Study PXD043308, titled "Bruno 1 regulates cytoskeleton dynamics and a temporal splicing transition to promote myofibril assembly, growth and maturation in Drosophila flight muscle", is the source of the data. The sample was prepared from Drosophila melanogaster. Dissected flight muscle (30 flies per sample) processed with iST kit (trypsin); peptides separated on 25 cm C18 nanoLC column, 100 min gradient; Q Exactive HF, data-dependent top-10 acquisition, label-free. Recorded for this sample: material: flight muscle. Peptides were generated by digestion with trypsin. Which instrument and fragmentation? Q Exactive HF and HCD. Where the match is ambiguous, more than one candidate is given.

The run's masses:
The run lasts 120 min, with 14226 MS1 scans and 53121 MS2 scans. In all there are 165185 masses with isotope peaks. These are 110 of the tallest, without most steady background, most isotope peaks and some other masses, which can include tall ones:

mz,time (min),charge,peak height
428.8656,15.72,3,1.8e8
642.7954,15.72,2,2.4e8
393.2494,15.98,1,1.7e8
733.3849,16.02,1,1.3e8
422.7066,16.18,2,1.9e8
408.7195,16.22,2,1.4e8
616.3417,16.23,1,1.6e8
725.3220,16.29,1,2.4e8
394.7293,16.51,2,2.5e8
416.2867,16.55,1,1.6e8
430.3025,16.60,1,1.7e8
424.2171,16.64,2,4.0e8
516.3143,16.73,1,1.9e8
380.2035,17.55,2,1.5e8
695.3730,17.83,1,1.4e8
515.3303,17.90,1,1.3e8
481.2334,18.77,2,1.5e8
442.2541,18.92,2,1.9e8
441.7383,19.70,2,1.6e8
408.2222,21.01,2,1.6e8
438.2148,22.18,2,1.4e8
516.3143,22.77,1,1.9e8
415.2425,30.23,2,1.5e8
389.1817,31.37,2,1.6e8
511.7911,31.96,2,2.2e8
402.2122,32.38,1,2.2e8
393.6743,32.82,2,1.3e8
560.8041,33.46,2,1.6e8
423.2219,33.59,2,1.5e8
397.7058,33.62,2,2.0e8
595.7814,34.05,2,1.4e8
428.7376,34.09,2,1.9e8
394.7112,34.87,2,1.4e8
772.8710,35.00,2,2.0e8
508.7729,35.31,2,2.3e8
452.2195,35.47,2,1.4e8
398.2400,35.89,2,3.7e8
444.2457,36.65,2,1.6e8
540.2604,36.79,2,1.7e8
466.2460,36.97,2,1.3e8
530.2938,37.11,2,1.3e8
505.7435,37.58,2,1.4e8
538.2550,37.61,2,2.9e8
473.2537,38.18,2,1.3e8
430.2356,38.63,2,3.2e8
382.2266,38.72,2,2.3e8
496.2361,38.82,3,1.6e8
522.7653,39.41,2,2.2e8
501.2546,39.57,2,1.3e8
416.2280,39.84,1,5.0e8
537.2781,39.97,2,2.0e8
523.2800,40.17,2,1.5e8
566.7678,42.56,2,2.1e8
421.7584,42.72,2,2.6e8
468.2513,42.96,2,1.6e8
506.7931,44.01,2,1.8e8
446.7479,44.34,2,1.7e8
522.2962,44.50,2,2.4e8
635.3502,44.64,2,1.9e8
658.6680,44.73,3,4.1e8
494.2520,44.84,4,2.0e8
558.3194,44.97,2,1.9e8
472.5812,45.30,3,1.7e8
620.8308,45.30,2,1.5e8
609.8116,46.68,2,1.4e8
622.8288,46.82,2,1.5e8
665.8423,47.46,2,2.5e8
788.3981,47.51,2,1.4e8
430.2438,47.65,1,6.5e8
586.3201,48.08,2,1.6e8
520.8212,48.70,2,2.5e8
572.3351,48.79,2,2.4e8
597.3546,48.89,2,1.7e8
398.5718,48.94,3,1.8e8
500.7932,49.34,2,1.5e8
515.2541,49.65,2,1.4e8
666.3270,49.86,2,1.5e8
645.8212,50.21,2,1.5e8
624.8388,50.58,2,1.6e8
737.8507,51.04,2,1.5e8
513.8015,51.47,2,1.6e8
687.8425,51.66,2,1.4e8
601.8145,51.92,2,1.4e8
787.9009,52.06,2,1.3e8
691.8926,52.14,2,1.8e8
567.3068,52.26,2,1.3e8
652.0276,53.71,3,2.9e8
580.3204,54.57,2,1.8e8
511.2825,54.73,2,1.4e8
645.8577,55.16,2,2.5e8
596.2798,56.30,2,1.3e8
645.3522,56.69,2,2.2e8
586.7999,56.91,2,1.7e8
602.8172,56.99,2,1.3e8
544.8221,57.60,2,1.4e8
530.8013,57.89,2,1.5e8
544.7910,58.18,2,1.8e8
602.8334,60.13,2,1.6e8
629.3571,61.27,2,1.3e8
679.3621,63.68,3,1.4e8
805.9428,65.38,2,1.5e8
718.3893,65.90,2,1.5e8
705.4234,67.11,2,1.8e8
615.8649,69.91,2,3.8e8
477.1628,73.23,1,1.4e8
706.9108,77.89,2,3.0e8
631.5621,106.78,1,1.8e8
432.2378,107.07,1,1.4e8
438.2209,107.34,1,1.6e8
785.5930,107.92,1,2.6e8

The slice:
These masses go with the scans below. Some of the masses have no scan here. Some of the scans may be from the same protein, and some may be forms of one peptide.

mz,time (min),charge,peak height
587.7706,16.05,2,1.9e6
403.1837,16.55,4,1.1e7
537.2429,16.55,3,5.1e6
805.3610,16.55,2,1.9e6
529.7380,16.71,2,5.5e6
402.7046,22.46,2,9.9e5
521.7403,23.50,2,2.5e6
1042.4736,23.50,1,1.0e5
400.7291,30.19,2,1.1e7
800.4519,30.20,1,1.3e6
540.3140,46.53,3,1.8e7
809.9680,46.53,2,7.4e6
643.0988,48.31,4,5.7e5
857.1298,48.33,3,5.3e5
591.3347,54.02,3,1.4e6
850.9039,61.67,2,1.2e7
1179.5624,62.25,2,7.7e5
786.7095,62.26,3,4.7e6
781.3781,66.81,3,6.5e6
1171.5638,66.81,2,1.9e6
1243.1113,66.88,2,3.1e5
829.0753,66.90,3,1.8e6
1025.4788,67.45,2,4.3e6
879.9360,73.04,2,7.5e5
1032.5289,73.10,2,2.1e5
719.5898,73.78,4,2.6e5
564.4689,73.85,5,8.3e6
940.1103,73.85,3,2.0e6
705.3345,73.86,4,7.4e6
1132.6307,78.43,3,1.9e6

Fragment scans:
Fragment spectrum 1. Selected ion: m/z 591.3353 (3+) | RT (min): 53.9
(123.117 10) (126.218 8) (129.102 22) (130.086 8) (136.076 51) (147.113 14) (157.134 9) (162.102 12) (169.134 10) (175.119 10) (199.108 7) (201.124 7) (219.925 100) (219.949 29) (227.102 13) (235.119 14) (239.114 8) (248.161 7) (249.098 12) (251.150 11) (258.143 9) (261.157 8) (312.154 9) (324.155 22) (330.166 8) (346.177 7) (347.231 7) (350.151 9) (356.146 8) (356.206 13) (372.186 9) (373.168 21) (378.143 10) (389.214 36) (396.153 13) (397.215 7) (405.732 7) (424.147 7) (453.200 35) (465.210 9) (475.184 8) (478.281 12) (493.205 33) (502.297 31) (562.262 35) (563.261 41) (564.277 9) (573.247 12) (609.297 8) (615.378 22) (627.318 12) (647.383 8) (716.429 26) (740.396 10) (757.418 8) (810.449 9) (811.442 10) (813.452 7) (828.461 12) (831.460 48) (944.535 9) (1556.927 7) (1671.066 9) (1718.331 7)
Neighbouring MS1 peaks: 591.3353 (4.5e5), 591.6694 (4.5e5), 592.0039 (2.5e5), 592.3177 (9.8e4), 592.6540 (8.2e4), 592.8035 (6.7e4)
Fragment ions: none
Proposed peptide: unassigned

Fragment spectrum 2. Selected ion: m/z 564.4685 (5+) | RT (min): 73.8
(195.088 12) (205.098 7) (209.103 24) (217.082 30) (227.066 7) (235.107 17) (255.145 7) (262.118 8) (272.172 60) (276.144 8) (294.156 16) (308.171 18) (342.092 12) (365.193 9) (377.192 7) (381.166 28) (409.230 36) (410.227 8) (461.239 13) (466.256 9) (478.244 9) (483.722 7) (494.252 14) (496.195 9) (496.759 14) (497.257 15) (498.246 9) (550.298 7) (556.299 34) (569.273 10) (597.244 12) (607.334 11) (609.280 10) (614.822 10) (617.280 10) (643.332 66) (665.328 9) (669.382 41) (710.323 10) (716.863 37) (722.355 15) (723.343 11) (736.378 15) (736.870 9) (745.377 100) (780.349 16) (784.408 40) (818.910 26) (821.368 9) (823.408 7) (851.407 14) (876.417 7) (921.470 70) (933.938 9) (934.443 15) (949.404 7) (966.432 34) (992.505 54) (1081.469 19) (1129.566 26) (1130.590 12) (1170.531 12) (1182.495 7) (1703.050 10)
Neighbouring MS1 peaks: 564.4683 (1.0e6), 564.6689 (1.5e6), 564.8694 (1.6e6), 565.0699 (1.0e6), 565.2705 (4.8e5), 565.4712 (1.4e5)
Fragment ions: [(272.172, "y(2)"), (409.230, "y(3)"), (556.299, "y(4)"), (669.382, "y(5)"), (784.408, "y(6)"), (921.470, "y(7)"), (461.239, "y(7)(2+)"), (992.505, "y(8)"), (496.759, "y(8)(2+)"), (1129.566, "y(9)"), (377.192, "y(9)(3+)"), (614.822, "y(10)(2+)"), (643.332, "y(11)(2+)"), (716.863, "y(12)(2+)"), (478.244, "y(12)(3+)"), (745.377, "y(13)(2+)"), (497.257, "y(13)(3+)"), (818.910, "y(14)(2+)"), (876.417, "y(15)(2+)"), (933.938, "y(16)(2+)"), (217.082, "b(2)"), (597.244, "b(5)"), (710.323, "b(6)"), (823.408, "b(7)"), (1182.495, "b(10)"), (255.145, "y(2)-17"), (736.378, "y(13)-18(2+)"), (736.870, "y(13)-17(2+)"), (934.443, "b(8)-18"), (195.088, "internal-GH"), (205.098, "internal-FG"), (209.103, "internal-HA"), (262.118, "internal-GFG"), (294.156, "internal-GVH"), (308.171, "internal-GHL"), (365.193, "internal-GVHA"), (381.166, "internal-WGH"), (494.252, "internal-WGHL"), (496.195, "internal-DWGH")]
Proposed peptide: TDWGHLLEDDFGFGVHAHDLFHPR
Confidence: near certain, 99%
Next best: none
Source protein: Heat shock protein 27 (Hsp27, P02518)

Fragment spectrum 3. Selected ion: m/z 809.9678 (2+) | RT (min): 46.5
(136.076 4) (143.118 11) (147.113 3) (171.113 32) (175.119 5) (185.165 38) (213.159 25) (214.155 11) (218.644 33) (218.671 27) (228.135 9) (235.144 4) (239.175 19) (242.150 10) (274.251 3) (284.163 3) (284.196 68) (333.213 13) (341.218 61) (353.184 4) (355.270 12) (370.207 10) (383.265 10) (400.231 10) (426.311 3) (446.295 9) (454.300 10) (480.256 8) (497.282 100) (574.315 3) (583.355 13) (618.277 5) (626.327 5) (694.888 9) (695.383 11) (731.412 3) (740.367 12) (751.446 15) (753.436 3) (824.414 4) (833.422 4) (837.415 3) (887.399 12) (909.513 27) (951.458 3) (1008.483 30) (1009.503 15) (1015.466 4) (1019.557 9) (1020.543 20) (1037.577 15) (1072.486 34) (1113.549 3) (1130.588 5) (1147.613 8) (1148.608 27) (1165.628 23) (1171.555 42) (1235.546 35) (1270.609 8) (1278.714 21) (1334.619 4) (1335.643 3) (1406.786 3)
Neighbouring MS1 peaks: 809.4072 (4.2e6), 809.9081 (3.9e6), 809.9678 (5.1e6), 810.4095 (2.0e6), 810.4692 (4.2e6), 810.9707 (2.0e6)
Fragment ions: [(147.113, "y(1)"), (333.213, "y(3)"), (446.295, "y(4)"), (583.355, "y(5)"), (751.446, "y(7)"), (909.513, "y(9)"), (1037.577, "y(10)"), (1165.628, "y(11)"), (1278.714, "y(12)"), (1406.786, "y(13)"), (213.159, "b(2)"), (341.218, "b(3)"), (454.300, "b(4)"), (1020.543, "y(10)-17"), (1147.613, "y(11)-18"), (1148.608, "y(11)-17"), (574.315, "y(11)-18(2+)"), (694.888, "y(13)-18(2+)"), (695.383, "y(13)-17(2+)"), (1019.557, "b(10)-17"), (185.165, "a(2)"), (370.207, "internal-QIQ")]
Proposed peptide: IVQIQQTGPAHLSVK
Confidence: near certain, 99%
Next best: none
Source protein: Heat shock protein 27 (Hsp27, P02518)
Likely also present: VALVYGQM(ox)NEPPGAR (2+), giving b(2) 171.113, y(1) 175.119, b(3) 284.196, b(4) 383.265, y(4) 400.231, y(5) 497.282, y(6) 626.327, b(7) 731.412, y(7) 740.367, y(8) 887.399, y(9) 1015.466, y(10) 1072.486, y(11) 1235.546, y(12) 1334.619

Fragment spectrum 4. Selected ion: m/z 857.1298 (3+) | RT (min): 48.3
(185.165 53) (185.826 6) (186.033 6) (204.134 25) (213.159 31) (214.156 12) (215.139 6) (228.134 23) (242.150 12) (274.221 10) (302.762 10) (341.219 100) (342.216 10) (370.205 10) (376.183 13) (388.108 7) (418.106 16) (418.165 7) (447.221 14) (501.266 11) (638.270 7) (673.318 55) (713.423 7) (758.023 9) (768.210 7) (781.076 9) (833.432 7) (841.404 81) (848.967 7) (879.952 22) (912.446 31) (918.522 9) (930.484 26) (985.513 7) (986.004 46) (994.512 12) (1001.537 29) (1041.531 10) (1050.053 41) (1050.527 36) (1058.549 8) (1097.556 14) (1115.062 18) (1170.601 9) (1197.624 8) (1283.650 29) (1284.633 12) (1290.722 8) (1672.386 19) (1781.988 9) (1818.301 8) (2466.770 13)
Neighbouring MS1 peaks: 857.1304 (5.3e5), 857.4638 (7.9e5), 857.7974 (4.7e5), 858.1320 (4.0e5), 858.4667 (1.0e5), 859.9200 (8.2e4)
Against scan 3, this peptide measures about 950.45 Da heavier. The peaks in common include that scan's b(2) and b(3). Moved by the same mass: that scan's y(1) to 1097.556 (y(11) here), y(3) to 1283.650 (y(13) here).
Fragment ions: [(204.134, "y(2)"), (376.183, "y(4)"), (447.221, "y(5)"), (673.318, "y(7)"), (841.404, "y(9)"), (912.446, "y(10)"), (1097.556, "y(11)"), (1283.650, "y(13)"), (879.952, "y(18)(2+)"), (930.484, "y(19)(2+)"), (994.512, "y(20)(2+)"), (1058.549, "y(21)(2+)"), (213.159, "b(2)"), (341.219, "b(3)"), (985.513, "y(20)-18(2+)"), (986.004, "y(20)-17(2+)"), (1170.601, "y(23)-17(2+)"), (185.165, "a(2)"), (214.156, "internal-QI-28"), (228.134, "internal-VQ"), (242.150, "internal-QI"), (370.205, "internal-QIQ")]
Proposed peptide: IVQIQQTGPAHLSVK(cam)APAPEAGDGK
Confidence: very likely, 90%
Next best: none
Source protein: Heat shock protein 27 (Hsp27, P02518)

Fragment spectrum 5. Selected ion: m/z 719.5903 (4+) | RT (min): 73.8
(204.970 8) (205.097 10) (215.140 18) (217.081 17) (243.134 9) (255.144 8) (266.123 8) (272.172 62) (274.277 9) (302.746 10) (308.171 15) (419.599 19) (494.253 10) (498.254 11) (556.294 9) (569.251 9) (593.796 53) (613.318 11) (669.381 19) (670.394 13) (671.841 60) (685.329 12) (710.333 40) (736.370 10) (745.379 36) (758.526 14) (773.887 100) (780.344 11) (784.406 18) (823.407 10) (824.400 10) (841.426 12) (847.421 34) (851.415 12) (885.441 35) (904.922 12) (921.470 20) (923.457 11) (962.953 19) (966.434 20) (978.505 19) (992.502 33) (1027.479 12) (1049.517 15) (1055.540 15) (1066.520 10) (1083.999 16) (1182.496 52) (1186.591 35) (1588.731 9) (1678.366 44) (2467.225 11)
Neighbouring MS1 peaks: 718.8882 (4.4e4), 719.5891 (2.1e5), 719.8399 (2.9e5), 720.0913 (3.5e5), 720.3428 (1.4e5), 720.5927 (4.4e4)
Relative to scan 2, the neutral mass is about 57.03 Da heavier. The peaks in common include that scan's b(7), b(10), y(2), y(4), y(5), y(6), y(7) and y(8). Moved by the same mass, divided by the ion's charge: scan 2's y(9) to 1186.591, y(11)(2+) to 671.841, y(12)(2+) to 745.379, y(13)(2+) to 773.887, y(14)(2+) to 847.421.
Fragment ions: [(272.172, "y(2)"), (556.294, "y(4)"), (669.381, "y(5)"), (784.406, "y(6)"), (921.470, "y(7)"), (992.502, "y(8)"), (1186.591, "y(9)"), (593.796, "y(9)(2+)"), (671.841, "y(11)(2+)"), (745.379, "y(12)(2+)"), (773.887, "y(13)(2+)"), (847.421, "y(14)(2+)"), (904.922, "y(15)(2+)"), (217.081, "b(2)"), (710.333, "b(6)"), (823.407, "b(7)"), (1182.496, "b(10)"), (255.144, "y(2)-17"), (736.370, "y(12)-18(2+)"), (205.097, "internal-FG"), (215.140, "internal-LE-28"), (243.134, "internal-LE"), (266.123, "internal-H(cam)A"), (308.171, "internal-GHL"), (494.253, "internal-WGHL")]
Proposed peptide: TDWGHLLEDDFGFGVH(cam)AHDLFHPR
Confidence: likely, 65%
Next best: TDWGHLLEDDFGFGVHAH(cam)DLFHPR - long shot, 5%
The fragments leave the site open.
Source protein: Heat shock protein 27 (Hsp27, P02518), if the peptide is right

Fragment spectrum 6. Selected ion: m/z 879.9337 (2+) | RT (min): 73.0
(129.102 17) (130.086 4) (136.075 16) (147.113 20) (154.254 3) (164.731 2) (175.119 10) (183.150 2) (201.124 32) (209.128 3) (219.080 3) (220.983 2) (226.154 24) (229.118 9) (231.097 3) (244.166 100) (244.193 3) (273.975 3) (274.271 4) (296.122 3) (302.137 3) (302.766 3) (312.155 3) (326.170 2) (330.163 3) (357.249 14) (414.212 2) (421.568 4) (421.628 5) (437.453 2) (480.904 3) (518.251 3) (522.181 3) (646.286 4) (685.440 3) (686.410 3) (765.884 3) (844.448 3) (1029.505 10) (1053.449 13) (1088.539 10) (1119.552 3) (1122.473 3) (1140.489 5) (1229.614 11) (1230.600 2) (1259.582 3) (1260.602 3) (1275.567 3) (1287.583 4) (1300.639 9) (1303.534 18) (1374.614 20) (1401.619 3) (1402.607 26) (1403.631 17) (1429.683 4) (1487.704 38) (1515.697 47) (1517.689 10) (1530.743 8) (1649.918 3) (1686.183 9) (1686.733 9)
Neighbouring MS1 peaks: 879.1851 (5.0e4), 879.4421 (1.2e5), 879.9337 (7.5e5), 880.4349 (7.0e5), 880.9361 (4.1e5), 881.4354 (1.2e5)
Fragment ions: [(147.113, "y(1)"), (244.166, "y(2)"), (357.249, "y(3)"), (1029.505, "y(8)"), (1229.614, "y(10)"), (1300.639, "y(11)"), (1429.683, "y(12)"), (1530.743, "y(13)"), (765.884, "y(13)(2+)"), (229.118, "b(2)"), (330.163, "b(3)"), (1053.449, "b(9)"), (1140.489, "b(10)"), (1303.534, "b(11)"), (1402.607, "b(12)"), (1515.697, "b(13)"), (129.102, "y(1)-18"), (130.086, "y(1)-17"), (226.154, "y(2)-18"), (312.155, "b(3)-18"), (1122.473, "b(10)-18"), (201.124, "a(2)"), (1374.614, "a(12)"), (1487.704, "a(13)"), (231.097, "internal-TE"), (136.075, "imm. Y")]
Proposed peptide: DITEASIWDSYVLPK and a sodium ion in place of a proton (+21.982 Da), position not fixed by the fragments
Confidence: very likely, 90%
Next best: none
Source protein: Small ribosomal subunit protein eS26 (RpS26, P13008)

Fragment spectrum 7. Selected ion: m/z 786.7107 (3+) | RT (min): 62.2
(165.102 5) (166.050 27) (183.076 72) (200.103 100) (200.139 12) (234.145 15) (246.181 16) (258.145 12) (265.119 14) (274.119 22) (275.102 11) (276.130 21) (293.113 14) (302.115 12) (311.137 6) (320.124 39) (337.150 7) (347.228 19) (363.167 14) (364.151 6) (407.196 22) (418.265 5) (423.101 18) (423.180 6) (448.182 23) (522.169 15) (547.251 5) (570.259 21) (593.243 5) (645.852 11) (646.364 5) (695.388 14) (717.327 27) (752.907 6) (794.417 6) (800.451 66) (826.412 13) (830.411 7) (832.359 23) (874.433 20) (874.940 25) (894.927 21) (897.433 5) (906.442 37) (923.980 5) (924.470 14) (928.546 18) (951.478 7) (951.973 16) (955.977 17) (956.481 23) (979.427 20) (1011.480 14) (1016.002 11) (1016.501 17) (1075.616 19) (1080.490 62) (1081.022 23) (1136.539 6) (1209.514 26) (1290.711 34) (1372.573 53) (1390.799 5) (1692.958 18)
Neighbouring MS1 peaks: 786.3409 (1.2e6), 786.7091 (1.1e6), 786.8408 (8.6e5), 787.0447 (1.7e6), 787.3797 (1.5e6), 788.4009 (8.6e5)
Fragment ions: [(246.181, "y(2)"), (347.228, "y(3)"), (800.451, "y(7)"), (928.546, "y(8)"), (1075.616, "y(9)"), (1290.711, "y(11)"), (645.852, "y(11)(2+)"), (695.388, "y(12)(2+)"), (752.907, "y(13)(2+)"), (826.412, "y(14)(2+)"), (906.442, "y(15)(2+)"), (955.977, "y(16)(2+)"), (320.124, "b(3)"), (448.182, "b(4)"), (547.251, "b(5)"), (794.417, "y(14)-64(2+)"), (874.433, "y(15)-64(2+)"), (897.433, "y(15)-18(2+)"), (1011.480, "y(17)-17(2+)"), (302.115, "b(3)-18"), (423.101, "internal-C(cam)M(ox)D"), (522.169, "internal-VC(cam)M(ox)D"), (874.940, "y(15)-64(2+) isotope"), (956.481, "y(16)(2+) isotope")]
Proposed peptide: DGFQVC(cam)M(ox)DVSQFKPNELTVK
Confidence: near certain, 99%
Next best: none
Source protein: Heat shock protein 27 (Hsp27, P02518)
Likely also present: AQYETFDFYMEK (2+), giving b(2) 200.103, b(3) 363.167, y(3) 407.196, y(4) 570.259, y(5) 717.327, y(6) 832.359, y(7) 979.427, y(9) 1209.514, y(10) 1372.573

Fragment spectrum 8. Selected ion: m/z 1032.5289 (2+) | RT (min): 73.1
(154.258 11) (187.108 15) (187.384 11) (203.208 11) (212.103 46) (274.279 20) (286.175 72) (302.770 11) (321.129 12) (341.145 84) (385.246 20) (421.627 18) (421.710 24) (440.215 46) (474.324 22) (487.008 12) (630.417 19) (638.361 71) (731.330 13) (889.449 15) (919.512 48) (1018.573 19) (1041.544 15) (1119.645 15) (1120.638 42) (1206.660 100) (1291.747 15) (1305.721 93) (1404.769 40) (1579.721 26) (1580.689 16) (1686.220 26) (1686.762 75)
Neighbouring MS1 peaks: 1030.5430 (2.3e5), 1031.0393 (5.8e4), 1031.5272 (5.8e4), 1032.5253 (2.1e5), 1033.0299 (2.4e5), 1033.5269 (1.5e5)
Fragment ions: [(474.324, "y(4)"), (630.417, "y(6)"), (919.512, "y(9)"), (1018.573, "y(10)"), (1119.645, "y(11)"), (1206.660, "y(12)"), (1305.721, "y(13)"), (1404.769, "y(14)"), (1686.762, "b(17)-17"), (286.175, "internal-VVS"), (341.145, "internal-PNE"), (440.215, "internal-PNEV")]
Proposed peptide: GFDPNEVVSTVSSDGVLTLK
Confidence: very likely, 90%
Next best: none
Source protein: Heat shock protein 27 (Hsp27, P02518)

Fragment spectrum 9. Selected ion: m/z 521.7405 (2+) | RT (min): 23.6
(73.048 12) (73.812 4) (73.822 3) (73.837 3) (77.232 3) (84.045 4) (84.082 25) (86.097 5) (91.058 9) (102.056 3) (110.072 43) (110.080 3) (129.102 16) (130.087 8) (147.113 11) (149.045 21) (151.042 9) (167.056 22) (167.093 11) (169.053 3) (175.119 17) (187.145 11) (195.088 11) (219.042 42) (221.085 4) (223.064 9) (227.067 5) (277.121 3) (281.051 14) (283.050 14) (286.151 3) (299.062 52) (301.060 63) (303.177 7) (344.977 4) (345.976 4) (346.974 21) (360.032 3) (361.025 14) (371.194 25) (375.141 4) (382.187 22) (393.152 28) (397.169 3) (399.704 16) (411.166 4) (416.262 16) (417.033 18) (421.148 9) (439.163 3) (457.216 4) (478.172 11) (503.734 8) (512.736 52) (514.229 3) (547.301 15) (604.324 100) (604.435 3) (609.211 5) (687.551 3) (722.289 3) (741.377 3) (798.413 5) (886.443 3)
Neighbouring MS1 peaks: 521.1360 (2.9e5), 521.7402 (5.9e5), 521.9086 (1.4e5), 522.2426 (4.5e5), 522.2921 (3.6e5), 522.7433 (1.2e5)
Fragment ions: [(175.119, "y(1)"), (303.177, "y(2)"), (416.262, "y(3)"), (547.301, "y(4)"), (604.324, "y(5)"), (741.377, "y(6)"), (371.194, "y(6)(2+)"), (798.413, "y(7)"), (399.704, "y(7)(2+)"), (457.216, "y(8)(2+)"), (439.163, "b(4)"), (286.151, "y(2)-17"), (227.067, "b(2)-18"), (421.148, "b(4)-18"), (478.172, "b(5)-18"), (609.211, "b(6)-18"), (722.289, "b(7)-18"), (102.056, "a(1)"), (512.736, "prec-18(2+)"), (84.045, "imm. E-18"), (86.097, "imm. L/I"), (110.072, "imm. H")]
Proposed peptide: EDGHGMIQR
Confidence: near certain, 99%
Next best: none
Source protein: Heat shock protein 27 (Hsp27, P02518)

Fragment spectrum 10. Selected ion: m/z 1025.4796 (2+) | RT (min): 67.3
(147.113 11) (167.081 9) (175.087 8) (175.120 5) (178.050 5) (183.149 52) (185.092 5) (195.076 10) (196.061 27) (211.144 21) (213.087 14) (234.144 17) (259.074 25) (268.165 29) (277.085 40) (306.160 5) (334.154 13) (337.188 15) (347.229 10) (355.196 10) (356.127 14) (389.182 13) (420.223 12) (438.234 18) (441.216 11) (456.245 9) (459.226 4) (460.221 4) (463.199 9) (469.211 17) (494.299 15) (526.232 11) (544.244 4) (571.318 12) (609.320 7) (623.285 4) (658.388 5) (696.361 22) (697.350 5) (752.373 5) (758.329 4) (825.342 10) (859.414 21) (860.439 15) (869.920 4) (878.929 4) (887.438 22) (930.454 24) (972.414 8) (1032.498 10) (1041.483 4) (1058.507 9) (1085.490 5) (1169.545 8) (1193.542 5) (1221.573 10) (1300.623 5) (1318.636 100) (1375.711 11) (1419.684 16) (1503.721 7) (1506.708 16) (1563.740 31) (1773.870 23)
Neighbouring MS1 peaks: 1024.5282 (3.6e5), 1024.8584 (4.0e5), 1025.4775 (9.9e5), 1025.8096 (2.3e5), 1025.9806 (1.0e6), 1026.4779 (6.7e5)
Fragment ions: [(147.113, "y(1)"), (234.144, "y(2)"), (347.229, "y(3)"), (494.299, "y(4)"), (609.320, "y(5)"), (696.361, "y(6)"), (859.414, "y(7)"), (930.454, "y(8)"), (1058.507, "y(9)"), (1221.573, "y(10)"), (1318.636, "y(11)"), (1419.684, "y(12)"), (1506.708, "y(13)"), (1563.740, "y(14)"), (1773.870, "y(16)"), (887.438, "y(16)(2+)"), (277.085, "b(2)"), (544.244, "b(5)"), (1041.483, "y(9)-17"), (1300.623, "y(11)-18"), (878.929, "y(16)-17(2+)"), (213.087, "b(2)-64"), (259.074, "b(2)-18"), (356.127, "b(3)-18"), (469.211, "b(4)-18"), (526.232, "b(5)-18"), (183.149, "internal-PL-28"), (211.144, "internal-PL"), (268.165, "internal-PLG"), (355.196, "internal-PLGS"), (389.182, "internal-PYQ"), (456.245, "internal-PLGST"), (460.221, "internal-PYQA"), (623.285, "internal-PYQAY")]
Proposed peptide: EM(ox)PLGSTPYQAYSDFLSK
Confidence: near certain, 99%
Next best: none
Source protein: Small ribosomal subunit protein uS5 (RpS2, P31009)

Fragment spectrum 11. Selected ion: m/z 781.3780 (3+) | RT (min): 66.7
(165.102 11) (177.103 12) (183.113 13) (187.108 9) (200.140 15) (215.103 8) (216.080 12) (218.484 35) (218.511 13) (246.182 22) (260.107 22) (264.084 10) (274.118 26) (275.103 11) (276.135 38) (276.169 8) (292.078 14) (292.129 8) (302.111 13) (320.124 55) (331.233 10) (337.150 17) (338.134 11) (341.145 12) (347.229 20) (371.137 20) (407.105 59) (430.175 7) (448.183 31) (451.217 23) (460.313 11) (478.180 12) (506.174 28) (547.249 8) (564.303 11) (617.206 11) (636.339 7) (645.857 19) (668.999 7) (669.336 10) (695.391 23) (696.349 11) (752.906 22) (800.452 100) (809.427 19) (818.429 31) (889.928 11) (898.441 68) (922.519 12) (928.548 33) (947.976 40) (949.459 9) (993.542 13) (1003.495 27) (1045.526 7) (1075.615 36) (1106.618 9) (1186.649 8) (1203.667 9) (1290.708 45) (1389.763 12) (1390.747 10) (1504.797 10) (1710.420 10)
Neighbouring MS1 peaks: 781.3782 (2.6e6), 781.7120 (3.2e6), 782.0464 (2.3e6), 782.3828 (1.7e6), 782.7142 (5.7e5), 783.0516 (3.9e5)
Compared with scan 7, the neutral mass is about 16.00 Da lighter. Shared peaks include scan 7's y(3), y(7), y(8), y(9), y(11), y(11)(2+), y(12)(2+) and y(13)(2+). Moved by the same mass, divided by the ion's charge: scan 7's y(14)(2+) to 818.429, y(15)(2+) to 898.441, y(16)(2+) to 947.976.
Fragment ions: [(246.182, "y(2)"), (347.229, "y(3)"), (460.313, "y(4)"), (800.452, "y(7)"), (928.548, "y(8)"), (1075.615, "y(9)"), (1203.667, "y(10)"), (1290.708, "y(11)"), (645.857, "y(11)(2+)"), (1389.763, "y(12)"), (695.391, "y(12)(2+)"), (1504.797, "y(13)"), (752.906, "y(13)(2+)"), (818.429, "y(14)(2+)"), (898.441, "y(15)(2+)"), (947.976, "y(16)(2+)"), (320.124, "b(3)"), (448.183, "b(4)"), (547.249, "b(5)"), (1186.649, "y(10)-17"), (809.427, "y(14)-18(2+)"), (889.928, "y(15)-17(2+)"), (1003.495, "y(17)-17(2+)"), (302.111, "b(3)-18"), (430.175, "b(4)-18"), (292.129, "a(3)"), (187.108, "internal-VS"), (215.103, "internal-DV"), (260.107, "internal-VC(cam)"), (264.084, "internal-C(cam)M-28"), (276.135, "internal-FQ"), (276.169, "internal-FK"), (292.078, "internal-C(cam)M"), (341.145, "internal-PNE"), (407.105, "internal-C(cam)MD"), (506.174, "internal-VC(cam)MD")]
Proposed peptide: DGFQVC(cam)MDVSQFKPNELTVK
Confidence: near certain, 99%
Next best: none
Source protein: Heat shock protein 27 (Hsp27, P02518)

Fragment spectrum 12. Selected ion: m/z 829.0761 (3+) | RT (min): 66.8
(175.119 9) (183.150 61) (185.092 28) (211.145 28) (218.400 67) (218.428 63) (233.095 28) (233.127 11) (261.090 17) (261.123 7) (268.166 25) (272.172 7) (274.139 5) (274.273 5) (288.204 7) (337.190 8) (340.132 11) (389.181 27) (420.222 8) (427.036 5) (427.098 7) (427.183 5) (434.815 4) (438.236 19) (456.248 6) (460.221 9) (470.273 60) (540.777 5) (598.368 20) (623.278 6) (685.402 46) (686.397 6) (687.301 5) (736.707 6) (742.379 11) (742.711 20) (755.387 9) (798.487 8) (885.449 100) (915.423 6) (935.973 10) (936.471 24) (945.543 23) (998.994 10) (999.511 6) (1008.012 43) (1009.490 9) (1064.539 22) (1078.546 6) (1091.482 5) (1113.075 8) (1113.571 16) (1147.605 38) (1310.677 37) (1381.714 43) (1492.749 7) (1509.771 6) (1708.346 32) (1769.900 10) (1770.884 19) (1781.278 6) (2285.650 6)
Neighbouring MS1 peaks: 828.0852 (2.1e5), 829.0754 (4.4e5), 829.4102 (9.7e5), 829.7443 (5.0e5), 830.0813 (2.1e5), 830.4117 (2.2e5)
Fragment ions: [(175.119, "y(1)"), (272.172, "y(2)"), (470.273, "y(4)"), (598.368, "y(5)"), (685.402, "y(6)"), (798.487, "y(7)"), (945.543, "y(8)"), (1147.605, "y(10)"), (1310.677, "y(11)"), (1381.714, "y(12)"), (1509.771, "y(13)"), (755.387, "y(13)(2+)"), (1769.900, "y(15)"), (885.449, "y(15)(2+)"), (935.973, "y(16)(2+)"), (1064.539, "y(19)(2+)"), (1113.075, "y(20)(2+)"), (742.379, "y(20)(3+)"), (261.090, "b(2)"), (1492.749, "y(13)-17"), (998.994, "y(18)-18(2+)"), (340.132, "b(3)-18"), (233.095, "a(2)"), (183.150, "internal-PL-28"), (211.145, "internal-PL"), (233.127, "internal-PY-28"), (261.123, "internal-PY"), (268.166, "internal-PLG"), (389.181, "internal-PYQ"), (456.248, "internal-PLGST"), (460.221, "internal-PYQA"), (742.711, "y(20)(3+) isotope"), (1113.571, "y(20)(2+) isotope")]
Proposed peptide: EMPLGSTPYQAYSDFLSKPTPR
Confidence: near certain, 99%
Next best: none
Source protein: Small ribosomal subunit protein uS5 (RpS2, P31009)

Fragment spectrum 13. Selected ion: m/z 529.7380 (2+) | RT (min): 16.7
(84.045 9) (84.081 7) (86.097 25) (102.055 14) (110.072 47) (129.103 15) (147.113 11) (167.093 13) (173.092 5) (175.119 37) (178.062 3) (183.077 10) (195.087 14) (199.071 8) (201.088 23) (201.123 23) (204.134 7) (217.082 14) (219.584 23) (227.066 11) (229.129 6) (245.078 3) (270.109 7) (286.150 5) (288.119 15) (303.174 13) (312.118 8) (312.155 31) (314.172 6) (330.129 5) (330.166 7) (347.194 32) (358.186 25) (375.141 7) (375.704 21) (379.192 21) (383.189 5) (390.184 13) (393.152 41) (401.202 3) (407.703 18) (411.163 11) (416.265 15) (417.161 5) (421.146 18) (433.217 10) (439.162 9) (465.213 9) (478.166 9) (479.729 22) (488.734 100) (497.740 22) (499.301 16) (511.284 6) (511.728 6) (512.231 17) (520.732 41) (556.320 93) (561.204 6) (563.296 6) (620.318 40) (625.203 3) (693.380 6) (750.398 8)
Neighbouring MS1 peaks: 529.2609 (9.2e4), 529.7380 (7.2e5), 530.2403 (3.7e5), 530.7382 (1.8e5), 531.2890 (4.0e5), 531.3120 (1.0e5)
Against scan 9, the neutral mass is about 16.00 Da heavier. Shared peaks include scan 9's b(4), y(1), y(2) and y(3). Shifted by that mass, divided by the ion's charge: that scan's y(4) to 563.296, y(5) to 620.318, y(6)(2+) to 379.192, y(7)(2+) to 407.703, y(8)(2+) to 465.213.
Fragment ions: [(175.119, "y(1)"), (303.174, "y(2)"), (416.265, "y(3)"), (563.296, "y(4)"), (620.318, "y(5)"), (379.192, "y(6)(2+)"), (407.703, "y(7)(2+)"), (465.213, "y(8)(2+)"), (245.078, "b(2)"), (439.162, "b(4)"), (286.150, "y(2)-17"), (499.301, "y(4)-64"), (556.320, "y(5)-64"), (693.380, "y(6)-64"), (347.194, "y(6)-64(2+)"), (750.398, "y(7)-64"), (375.704, "y(7)-64(2+)"), (433.217, "y(8)-64(2+)"), (227.066, "b(2)-18"), (421.146, "b(4)-18"), (478.166, "b(5)-18"), (625.203, "b(6)-18"), (102.055, "a(1)"), (217.082, "a(2)"), (411.163, "a(4)"), (497.740, "prec-64(2+)"), (520.732, "prec-18(2+)"), (84.045, "imm. E-18"), (86.097, "imm. L/I"), (110.072, "imm. H")]
Proposed peptide: EDGHGM(ox)IQR
Confidence: near certain, 99%
Next best: none
Source protein: Heat shock protein 27 (Hsp27, P02518)

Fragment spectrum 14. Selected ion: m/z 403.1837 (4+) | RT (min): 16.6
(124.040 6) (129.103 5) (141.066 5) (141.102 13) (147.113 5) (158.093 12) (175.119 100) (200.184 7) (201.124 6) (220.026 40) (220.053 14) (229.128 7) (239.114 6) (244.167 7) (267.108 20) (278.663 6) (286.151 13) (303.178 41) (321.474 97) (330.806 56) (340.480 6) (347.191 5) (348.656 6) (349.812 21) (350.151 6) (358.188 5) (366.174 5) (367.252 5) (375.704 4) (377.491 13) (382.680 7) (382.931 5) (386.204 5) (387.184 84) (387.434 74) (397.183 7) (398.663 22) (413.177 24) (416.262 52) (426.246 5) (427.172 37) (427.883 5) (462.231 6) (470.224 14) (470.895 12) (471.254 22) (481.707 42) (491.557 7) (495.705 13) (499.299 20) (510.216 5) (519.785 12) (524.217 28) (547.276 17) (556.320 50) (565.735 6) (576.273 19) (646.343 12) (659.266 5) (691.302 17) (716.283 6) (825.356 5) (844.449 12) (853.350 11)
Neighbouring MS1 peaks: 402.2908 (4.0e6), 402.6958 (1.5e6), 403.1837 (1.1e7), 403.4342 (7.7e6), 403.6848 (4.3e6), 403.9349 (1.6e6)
Compared with scan 13, the neutral mass is about 551.24 Da heavier. Recurring here: scan 13's y(1), y(2) and y(3).
Fragment ions: [(175.119, "y(1)"), (303.178, "y(2)"), (416.262, "y(3)"), (491.557, "y(12)(3+)"), (267.108, "b(2)"), (398.663, "b(6)(2+)"), (853.350, "b(7)"), (427.172, "b(7)(2+)"), (495.705, "b(8)(2+)"), (330.806, "b(8)(3+)"), (524.217, "b(9)(2+)"), (349.812, "b(9)(3+)"), (158.093, "y(1)-17"), (286.151, "y(2)-17"), (499.299, "y(4)-64"), (556.320, "y(5)-64"), (239.114, "a(2)"), (387.184, "prec-64(4+)"), (387.434, "prec-64(4+) isotope")]
Proposed peptide: HEEREDGHGM(ox)IQR
Confidence: near certain, 99%
Next best: none
Source protein: Heat shock protein 27 (Hsp27, P02518)

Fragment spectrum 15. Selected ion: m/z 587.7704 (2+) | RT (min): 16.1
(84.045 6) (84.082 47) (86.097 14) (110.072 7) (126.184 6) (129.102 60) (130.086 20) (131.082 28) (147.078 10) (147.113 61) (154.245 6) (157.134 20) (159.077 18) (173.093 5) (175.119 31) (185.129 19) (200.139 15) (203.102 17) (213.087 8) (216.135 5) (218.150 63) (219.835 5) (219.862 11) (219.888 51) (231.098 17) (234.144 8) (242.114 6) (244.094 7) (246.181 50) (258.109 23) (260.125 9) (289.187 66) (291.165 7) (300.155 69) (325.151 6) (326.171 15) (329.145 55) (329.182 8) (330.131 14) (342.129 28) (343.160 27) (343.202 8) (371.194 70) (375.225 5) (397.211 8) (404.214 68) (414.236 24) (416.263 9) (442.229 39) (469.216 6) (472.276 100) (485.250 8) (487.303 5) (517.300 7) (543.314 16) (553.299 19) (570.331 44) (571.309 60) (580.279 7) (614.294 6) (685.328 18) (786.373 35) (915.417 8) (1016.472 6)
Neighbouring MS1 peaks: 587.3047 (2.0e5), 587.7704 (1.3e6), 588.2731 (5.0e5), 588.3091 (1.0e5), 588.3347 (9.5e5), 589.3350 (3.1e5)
Fragment ions: [(147.113, "y(1)"), (234.144, "y(2)"), (291.165, "y(3)"), (485.250, "y(5)"), (614.294, "y(6)"), (685.328, "y(7)"), (786.373, "y(8)"), (915.417, "y(9)"), (1016.472, "y(10)"), (159.077, "b(2)"), (260.125, "b(3)"), (129.102, "y(1)-18"), (130.086, "y(1)-17"), (216.135, "y(2)-18"), (242.114, "b(3)-18"), (131.082, "a(2)"), (84.045, "imm. E-18"), (84.082, "imm. K-17"), (110.072, "imm. H")]
Proposed peptide: SATETAEGHGSK
Confidence: near certain, 99%
Next best: none
Source protein: Autophagy-related 18a, isoform E (Atg18a, M9PER1)

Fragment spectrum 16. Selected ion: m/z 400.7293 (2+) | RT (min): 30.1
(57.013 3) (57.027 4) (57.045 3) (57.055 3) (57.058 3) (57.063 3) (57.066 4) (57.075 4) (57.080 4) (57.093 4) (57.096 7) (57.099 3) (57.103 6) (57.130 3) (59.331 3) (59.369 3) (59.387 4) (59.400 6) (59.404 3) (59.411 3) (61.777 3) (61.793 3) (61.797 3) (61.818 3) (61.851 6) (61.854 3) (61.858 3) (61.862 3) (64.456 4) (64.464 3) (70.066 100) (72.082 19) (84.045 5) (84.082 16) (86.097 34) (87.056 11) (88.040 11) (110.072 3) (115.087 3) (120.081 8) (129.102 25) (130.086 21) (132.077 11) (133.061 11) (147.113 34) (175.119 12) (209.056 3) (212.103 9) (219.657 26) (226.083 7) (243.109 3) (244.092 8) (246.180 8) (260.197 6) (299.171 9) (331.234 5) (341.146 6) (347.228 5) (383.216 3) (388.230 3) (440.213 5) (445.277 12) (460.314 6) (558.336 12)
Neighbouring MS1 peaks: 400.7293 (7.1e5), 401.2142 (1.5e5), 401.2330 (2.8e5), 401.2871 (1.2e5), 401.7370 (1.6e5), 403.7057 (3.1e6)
Relative to scan 11, this peptide measures about 1541.67 Da lighter. The peaks in common include that scan's y(2), y(3) and y(4).
Fragment ions: [(147.113, "y(1)"), (246.180, "y(2)"), (347.228, "y(3)"), (460.314, "y(4)"), (212.103, "b(2)"), (341.146, "b(3)"), (129.102, "y(1)-18"), (130.086, "y(1)-17"), (226.083, "internal-NE-18"), (244.092, "internal-NE"), (70.066, "imm. P"), (72.082, "imm. V"), (84.045, "imm. E-18"), (84.082, "imm. K-17"), (86.097, "imm. L/I"), (87.056, "imm. N")]
Proposed peptide: PNELTVK
Confidence: very likely, 95%
Next best: none
Source protein: Heat shock protein 27 (Hsp27, P02518)

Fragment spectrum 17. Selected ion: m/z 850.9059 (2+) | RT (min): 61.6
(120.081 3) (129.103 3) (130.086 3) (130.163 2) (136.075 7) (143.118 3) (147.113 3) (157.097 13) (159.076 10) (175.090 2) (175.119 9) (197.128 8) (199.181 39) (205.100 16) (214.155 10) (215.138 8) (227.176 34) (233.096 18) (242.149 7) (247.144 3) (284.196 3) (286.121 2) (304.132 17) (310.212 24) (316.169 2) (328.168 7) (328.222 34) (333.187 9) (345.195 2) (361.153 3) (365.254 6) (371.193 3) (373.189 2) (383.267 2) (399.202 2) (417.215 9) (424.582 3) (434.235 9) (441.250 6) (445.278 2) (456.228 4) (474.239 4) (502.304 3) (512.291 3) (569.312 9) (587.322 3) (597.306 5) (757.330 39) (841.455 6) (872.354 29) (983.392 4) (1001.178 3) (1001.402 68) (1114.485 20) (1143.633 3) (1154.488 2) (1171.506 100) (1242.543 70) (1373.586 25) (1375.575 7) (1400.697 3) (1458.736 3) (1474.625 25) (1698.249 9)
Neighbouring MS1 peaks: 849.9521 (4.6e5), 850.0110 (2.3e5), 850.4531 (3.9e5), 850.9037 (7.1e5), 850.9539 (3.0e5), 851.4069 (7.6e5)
Fragment ions: [(175.119, "y(1)"), (333.187, "y(3)"), (434.235, "y(4)"), (597.306, "y(5)"), (757.330, "y(6)"), (872.354, "y(7)"), (1001.402, "y(8)"), (1114.485, "y(9)"), (1171.506, "y(10)"), (1242.543, "y(11)"), (1373.586, "y(12)"), (1474.625, "y(13)"), (227.176, "b(2)"), (328.222, "b(3)"), (587.322, "b(6)"), (417.215, "y(4)-17"), (983.392, "y(8)-18"), (1154.488, "y(10)-17"), (310.212, "b(3)-18"), (441.250, "b(4)-18"), (512.291, "b(5)-18"), (569.312, "b(6)-18"), (199.181, "a(2)"), (159.076, "internal-SA"), (197.128, "internal-LT-18"), (205.100, "internal-TM-28"), (215.138, "internal-LT"), (233.096, "internal-TM"), (242.149, "internal-AGI"), (286.121, "internal-TMA-18"), (304.132, "internal-TMA"), (361.153, "internal-TMAG"), (371.193, "internal-AGIE"), (373.189, "internal-MAGI"), (136.075, "imm. Y")]
Proposed peptide: LLTMAGIEDC(cam)YTSAR
Confidence: near certain, 99%
Next best: none
Source protein: Small ribosomal subunit protein uS5 (RpS2, P31009)

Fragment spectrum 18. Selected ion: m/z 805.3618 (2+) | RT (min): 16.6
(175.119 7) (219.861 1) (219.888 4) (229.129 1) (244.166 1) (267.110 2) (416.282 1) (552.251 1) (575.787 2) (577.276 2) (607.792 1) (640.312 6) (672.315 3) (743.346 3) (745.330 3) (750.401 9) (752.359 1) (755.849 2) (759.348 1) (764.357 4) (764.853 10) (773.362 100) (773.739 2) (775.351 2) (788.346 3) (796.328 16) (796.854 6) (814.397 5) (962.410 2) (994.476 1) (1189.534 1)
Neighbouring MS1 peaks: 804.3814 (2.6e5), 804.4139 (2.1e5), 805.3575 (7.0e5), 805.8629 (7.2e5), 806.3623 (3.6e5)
Fragment ions: [(175.119, "y(1)"), (814.397, "y(7)"), (607.792, "y(10)(2+)"), (672.315, "y(11)(2+)"), (267.110, "b(2)"), (552.251, "b(4)"), (796.328, "b(6)"), (750.401, "y(7)-64"), (994.476, "y(9)-64"), (575.787, "y(10)-64(2+)"), (640.312, "y(11)-64(2+)"), (773.362, "prec-64(2+)"), (796.854, "prec-17(2+)")]
Proposed peptide: HEEREDGHGM(ox)IQR
Confidence: very likely, 90%
Next best: none
Source protein: Heat shock protein 27 (Hsp27, P02518)

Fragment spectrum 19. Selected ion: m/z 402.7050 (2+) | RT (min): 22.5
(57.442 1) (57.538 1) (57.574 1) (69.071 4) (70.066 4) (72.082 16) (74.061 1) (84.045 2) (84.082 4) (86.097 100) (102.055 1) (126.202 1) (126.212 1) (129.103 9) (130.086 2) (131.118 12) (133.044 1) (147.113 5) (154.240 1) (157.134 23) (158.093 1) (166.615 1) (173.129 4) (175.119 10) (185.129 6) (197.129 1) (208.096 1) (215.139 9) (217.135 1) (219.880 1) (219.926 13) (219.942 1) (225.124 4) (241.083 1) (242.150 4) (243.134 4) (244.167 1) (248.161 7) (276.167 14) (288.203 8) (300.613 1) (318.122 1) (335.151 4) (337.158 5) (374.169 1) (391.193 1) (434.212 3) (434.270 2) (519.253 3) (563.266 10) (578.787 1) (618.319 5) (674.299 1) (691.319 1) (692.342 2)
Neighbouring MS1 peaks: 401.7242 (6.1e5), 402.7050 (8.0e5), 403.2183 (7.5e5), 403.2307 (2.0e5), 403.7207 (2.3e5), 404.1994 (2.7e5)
Fragment ions: [(175.119, "y(1)"), (335.151, "y(2)"), (691.319, "y(6)"), (243.134, "b(2)"), (158.093, "y(1)-17"), (318.122, "y(2)-17"), (674.299, "y(6)-17"), (337.158, "y(6)-18(2+)"), (225.124, "b(2)-18"), (215.139, "a(2)"), (72.082, "imm. V"), (84.045, "imm. E-18"), (86.097, "imm. L/I"), (102.055, "imm. E"), (133.044, "imm. C(cam)")]
Proposed peptide: LEAGVC(cam)R
Confidence: likely, 75%
Next best: none
Source protein: Aspartate--tRNA ligase, cytoplasmic (AspRS, Q7K0E6), if the peptide is right

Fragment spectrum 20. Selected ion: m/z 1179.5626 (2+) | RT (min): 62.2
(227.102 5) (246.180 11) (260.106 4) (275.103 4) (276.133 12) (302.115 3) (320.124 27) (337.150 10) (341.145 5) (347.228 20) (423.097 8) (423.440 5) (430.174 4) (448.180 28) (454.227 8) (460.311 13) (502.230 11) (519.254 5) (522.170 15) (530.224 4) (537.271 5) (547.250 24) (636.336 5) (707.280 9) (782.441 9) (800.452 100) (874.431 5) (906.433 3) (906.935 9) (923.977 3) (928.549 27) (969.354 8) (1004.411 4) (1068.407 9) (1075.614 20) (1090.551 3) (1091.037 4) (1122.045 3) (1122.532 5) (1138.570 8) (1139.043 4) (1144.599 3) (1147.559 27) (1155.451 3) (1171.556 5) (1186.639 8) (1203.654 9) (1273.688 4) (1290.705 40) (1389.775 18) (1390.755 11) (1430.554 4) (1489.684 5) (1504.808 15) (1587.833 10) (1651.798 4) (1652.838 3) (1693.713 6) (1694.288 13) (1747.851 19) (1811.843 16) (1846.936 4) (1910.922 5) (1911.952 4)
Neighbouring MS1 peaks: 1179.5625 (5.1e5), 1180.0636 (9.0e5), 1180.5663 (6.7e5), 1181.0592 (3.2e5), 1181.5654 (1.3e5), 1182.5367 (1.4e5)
Same neutral mass as scan 7, in a different charge state and at about the same time. Recurring here: scan 7's b(5), y(2), y(3), y(7), y(8), y(9), y(11) and y(15)(2+).
Fragment ions: [(246.180, "y(2)"), (347.228, "y(3)"), (460.311, "y(4)"), (800.452, "y(7)"), (928.549, "y(8)"), (1075.614, "y(9)"), (1203.654, "y(10)"), (1290.705, "y(11)"), (1389.775, "y(12)"), (1504.808, "y(13)"), (1811.843, "y(15)"), (906.433, "y(15)(2+)"), (1910.922, "y(16)"), (1122.045, "y(19)(2+)"), (320.124, "b(3)"), (448.180, "b(4)"), (547.250, "b(5)"), (707.280, "b(6)"), (969.354, "b(8)"), (1068.407, "b(9)"), (1155.451, "b(10)"), (1430.554, "b(12)"), (782.441, "y(7)-18"), (1186.639, "y(10)-17"), (1273.688, "y(11)-17"), (1587.833, "y(14)-64"), (874.431, "y(15)-64(2+)"), (1846.936, "y(16)-64"), (302.115, "b(3)-18"), (430.174, "b(4)-18"), (530.224, "b(5)-17"), (1004.411, "b(9)-64"), (519.254, "a(5)"), (1147.559, "prec-64(2+)"), (260.106, "internal-VC(cam)"), (276.133, "internal-FQ"), (341.145, "internal-PNE"), (423.097, "internal-C(cam)M(ox)D"), (454.227, "internal-PNEL"), (522.170, "internal-VC(cam)M(ox)D")]
Proposed peptide: DGFQVC(cam)M(ox)DVSQFKPNELTVK
Confidence: near certain, 99%
Next best: none
Source protein: Heat shock protein 27 (Hsp27, P02518)

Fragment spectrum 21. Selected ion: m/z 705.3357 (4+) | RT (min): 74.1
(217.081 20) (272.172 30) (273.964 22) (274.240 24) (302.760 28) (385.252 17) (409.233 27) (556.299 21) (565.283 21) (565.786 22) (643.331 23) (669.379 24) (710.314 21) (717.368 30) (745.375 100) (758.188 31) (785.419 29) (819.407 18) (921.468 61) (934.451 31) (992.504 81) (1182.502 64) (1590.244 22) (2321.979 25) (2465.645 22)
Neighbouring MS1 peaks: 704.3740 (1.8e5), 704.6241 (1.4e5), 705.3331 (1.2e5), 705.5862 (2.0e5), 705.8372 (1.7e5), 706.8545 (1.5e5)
The same neutral mass as scan 2, in a different charge state and at about the same time. Shared peaks include that scan's y(2), y(3), y(4), y(5), y(7), y(8), y(11)(2+) and y(13)(2+).
Fragment ions: [(272.172, "y(2)"), (409.233, "y(3)"), (556.299, "y(4)"), (669.379, "y(5)"), (921.468, "y(7)"), (992.504, "y(8)"), (565.283, "y(9)(2+)"), (643.331, "y(11)(2+)"), (745.375, "y(13)(2+)"), (217.081, "b(2)"), (1182.502, "b(10)"), (934.451, "b(8)-18"), (565.786, "y(9)(2+) isotope")]
Proposed peptide: TDWGHLLEDDFGFGVHAHDLFHPR
Confidence: near certain, 99%
Next best: none
Source protein: Heat shock protein 27 (Hsp27, P02518)

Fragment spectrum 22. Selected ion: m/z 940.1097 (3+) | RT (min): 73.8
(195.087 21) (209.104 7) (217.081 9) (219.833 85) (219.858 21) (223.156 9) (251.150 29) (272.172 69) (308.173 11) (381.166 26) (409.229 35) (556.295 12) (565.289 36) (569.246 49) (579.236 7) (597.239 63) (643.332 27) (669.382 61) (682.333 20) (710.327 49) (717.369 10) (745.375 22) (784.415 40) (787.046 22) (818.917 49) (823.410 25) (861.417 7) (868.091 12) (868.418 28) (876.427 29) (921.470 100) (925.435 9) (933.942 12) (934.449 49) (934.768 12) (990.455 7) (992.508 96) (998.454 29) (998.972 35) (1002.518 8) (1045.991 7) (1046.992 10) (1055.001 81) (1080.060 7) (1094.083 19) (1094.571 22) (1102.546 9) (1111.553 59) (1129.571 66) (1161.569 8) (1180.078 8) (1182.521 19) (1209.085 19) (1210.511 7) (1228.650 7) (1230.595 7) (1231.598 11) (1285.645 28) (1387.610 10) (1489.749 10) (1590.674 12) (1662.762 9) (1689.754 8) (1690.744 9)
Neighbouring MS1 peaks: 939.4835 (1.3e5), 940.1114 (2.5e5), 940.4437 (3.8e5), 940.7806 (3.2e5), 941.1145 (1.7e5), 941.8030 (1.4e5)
The same neutral mass as scan 2, at another charge and at about the same time. Recurring here: scan 2's y(7), y(8), y(9), y(11)(2+), y(13)(2+), y(14)(2+), y(15)(2+) and y(16)(2+).
Fragment ions: [(272.172, "y(2)"), (409.229, "y(3)"), (556.295, "y(4)"), (669.382, "y(5)"), (784.415, "y(6)"), (921.470, "y(7)"), (992.508, "y(8)"), (1129.571, "y(9)"), (565.289, "y(9)(2+)"), (1228.650, "y(10)"), (1285.645, "y(11)"), (643.332, "y(11)(2+)"), (1489.749, "y(13)"), (745.375, "y(13)(2+)"), (818.917, "y(14)(2+)"), (876.427, "y(15)(2+)"), (933.942, "y(16)(2+)"), (998.454, "y(17)(2+)"), (1055.001, "y(18)(2+)"), (1111.553, "y(19)(2+)"), (1180.078, "y(20)(2+)"), (868.091, "y(22)(3+)"), (217.081, "b(2)"), (597.239, "b(5)"), (710.327, "b(6)"), (823.410, "b(7)"), (1182.521, "b(10)"), (1590.674, "b(14)"), (1689.754, "b(15)"), (925.435, "y(16)-17(2+)"), (1045.991, "y(18)-18(2+)"), (1102.546, "y(19)-18(2+)"), (579.236, "b(5)-18"), (569.246, "a(5)"), (682.333, "a(6)"), (934.449, "prec-17(3+)"), (195.087, "internal-GH"), (209.104, "internal-HA"), (223.156, "internal-HL-28"), (251.150, "internal-HL"), (308.173, "internal-GHL"), (381.166, "internal-WGH"), (868.418, "y(22)(3+) isotope"), (1690.744, "b(15) isotope")]
Proposed peptide: TDWGHLLEDDFGFGVHAHDLFHPR
Confidence: near certain, 99%
Next best: none
Source protein: Heat shock protein 27 (Hsp27, P02518)

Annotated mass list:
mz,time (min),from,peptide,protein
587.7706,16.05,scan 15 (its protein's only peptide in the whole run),SATETAEGHGSK,Atg18a (rests on one peptide)
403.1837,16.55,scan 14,HEEREDGHGM(ox)IQR,Hsp27
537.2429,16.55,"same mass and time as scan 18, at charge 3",HEEREDGHGM(ox)IQR,Hsp27
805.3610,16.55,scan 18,HEEREDGHGM(ox)IQR,Hsp27
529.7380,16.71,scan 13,EDGHGM(ox)IQR,Hsp27
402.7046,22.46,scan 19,LEAGVC(cam)R (uncertain),"AspRS, if the peptide is right"
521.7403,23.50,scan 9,EDGHGMIQR,Hsp27
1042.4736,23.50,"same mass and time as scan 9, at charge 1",EDGHGMIQR,Hsp27
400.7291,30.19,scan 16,PNELTVK,Hsp27
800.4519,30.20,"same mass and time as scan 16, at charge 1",PNELTVK,Hsp27
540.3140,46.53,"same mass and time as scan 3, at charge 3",IVQIQQTGPAHLSVK,Hsp27
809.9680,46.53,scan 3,IVQIQQTGPAHLSVK,Hsp27
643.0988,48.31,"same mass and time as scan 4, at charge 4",IVQIQQTGPAHLSVK(cam)APAPEAGDGK,Hsp27
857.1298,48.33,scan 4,IVQIQQTGPAHLSVK(cam)APAPEAGDGK,Hsp27
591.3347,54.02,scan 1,unassigned,-
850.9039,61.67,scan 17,LLTMAGIEDC(cam)YTSAR,RpS2
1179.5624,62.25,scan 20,DGFQVC(cam)M(ox)DVSQFKPNELTVK,Hsp27
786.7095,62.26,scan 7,DGFQVC(cam)M(ox)DVSQFKPNELTVK,Hsp27
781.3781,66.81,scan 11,DGFQVC(cam)MDVSQFKPNELTVK,Hsp27
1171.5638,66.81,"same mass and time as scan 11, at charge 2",DGFQVC(cam)MDVSQFKPNELTVK,Hsp27
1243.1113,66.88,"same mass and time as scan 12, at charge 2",EMPLGSTPYQAYSDFLSKPTPR,RpS2
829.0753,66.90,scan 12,EMPLGSTPYQAYSDFLSKPTPR,RpS2
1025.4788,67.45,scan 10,EM(ox)PLGSTPYQAYSDFLSK,RpS2
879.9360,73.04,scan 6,"DITEASIWDSYVLPK, carrying a sodium ion in place of a proton (+21.982 Da) at an undetermined site",RpS26
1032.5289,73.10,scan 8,GFDPNEVVSTVSSDGVLTLK,Hsp27
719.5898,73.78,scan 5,TDWGHLLEDDFGFGVH(cam)AHDLFHPR (uncertain),"Hsp27, if the peptide is right"
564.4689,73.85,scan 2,TDWGHLLEDDFGFGVHAHDLFHPR,Hsp27
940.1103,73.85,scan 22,TDWGHLLEDDFGFGVHAHDLFHPR,Hsp27
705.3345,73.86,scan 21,TDWGHLLEDDFGFGVHAHDLFHPR,Hsp27
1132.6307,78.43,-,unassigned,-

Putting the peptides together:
- Scans 2, 3, 4, 7, 8, 9, 11, 13, 14, 16, 18, 20, 21 and 22: 8 peptides of Heat shock protein 27 (Hsp27, P02518). These scans cover residues 19-42, 88-107, 119-131, 142-161 and 176-200 of its 213 residues. Scan 5 may belong here too.
- Scans 10, 12 and 17: 3 peptides of Small ribosomal subunit protein uS5 (RpS2, P31009). These scans cover residues 196-210 and 241-262 of its 267 residues.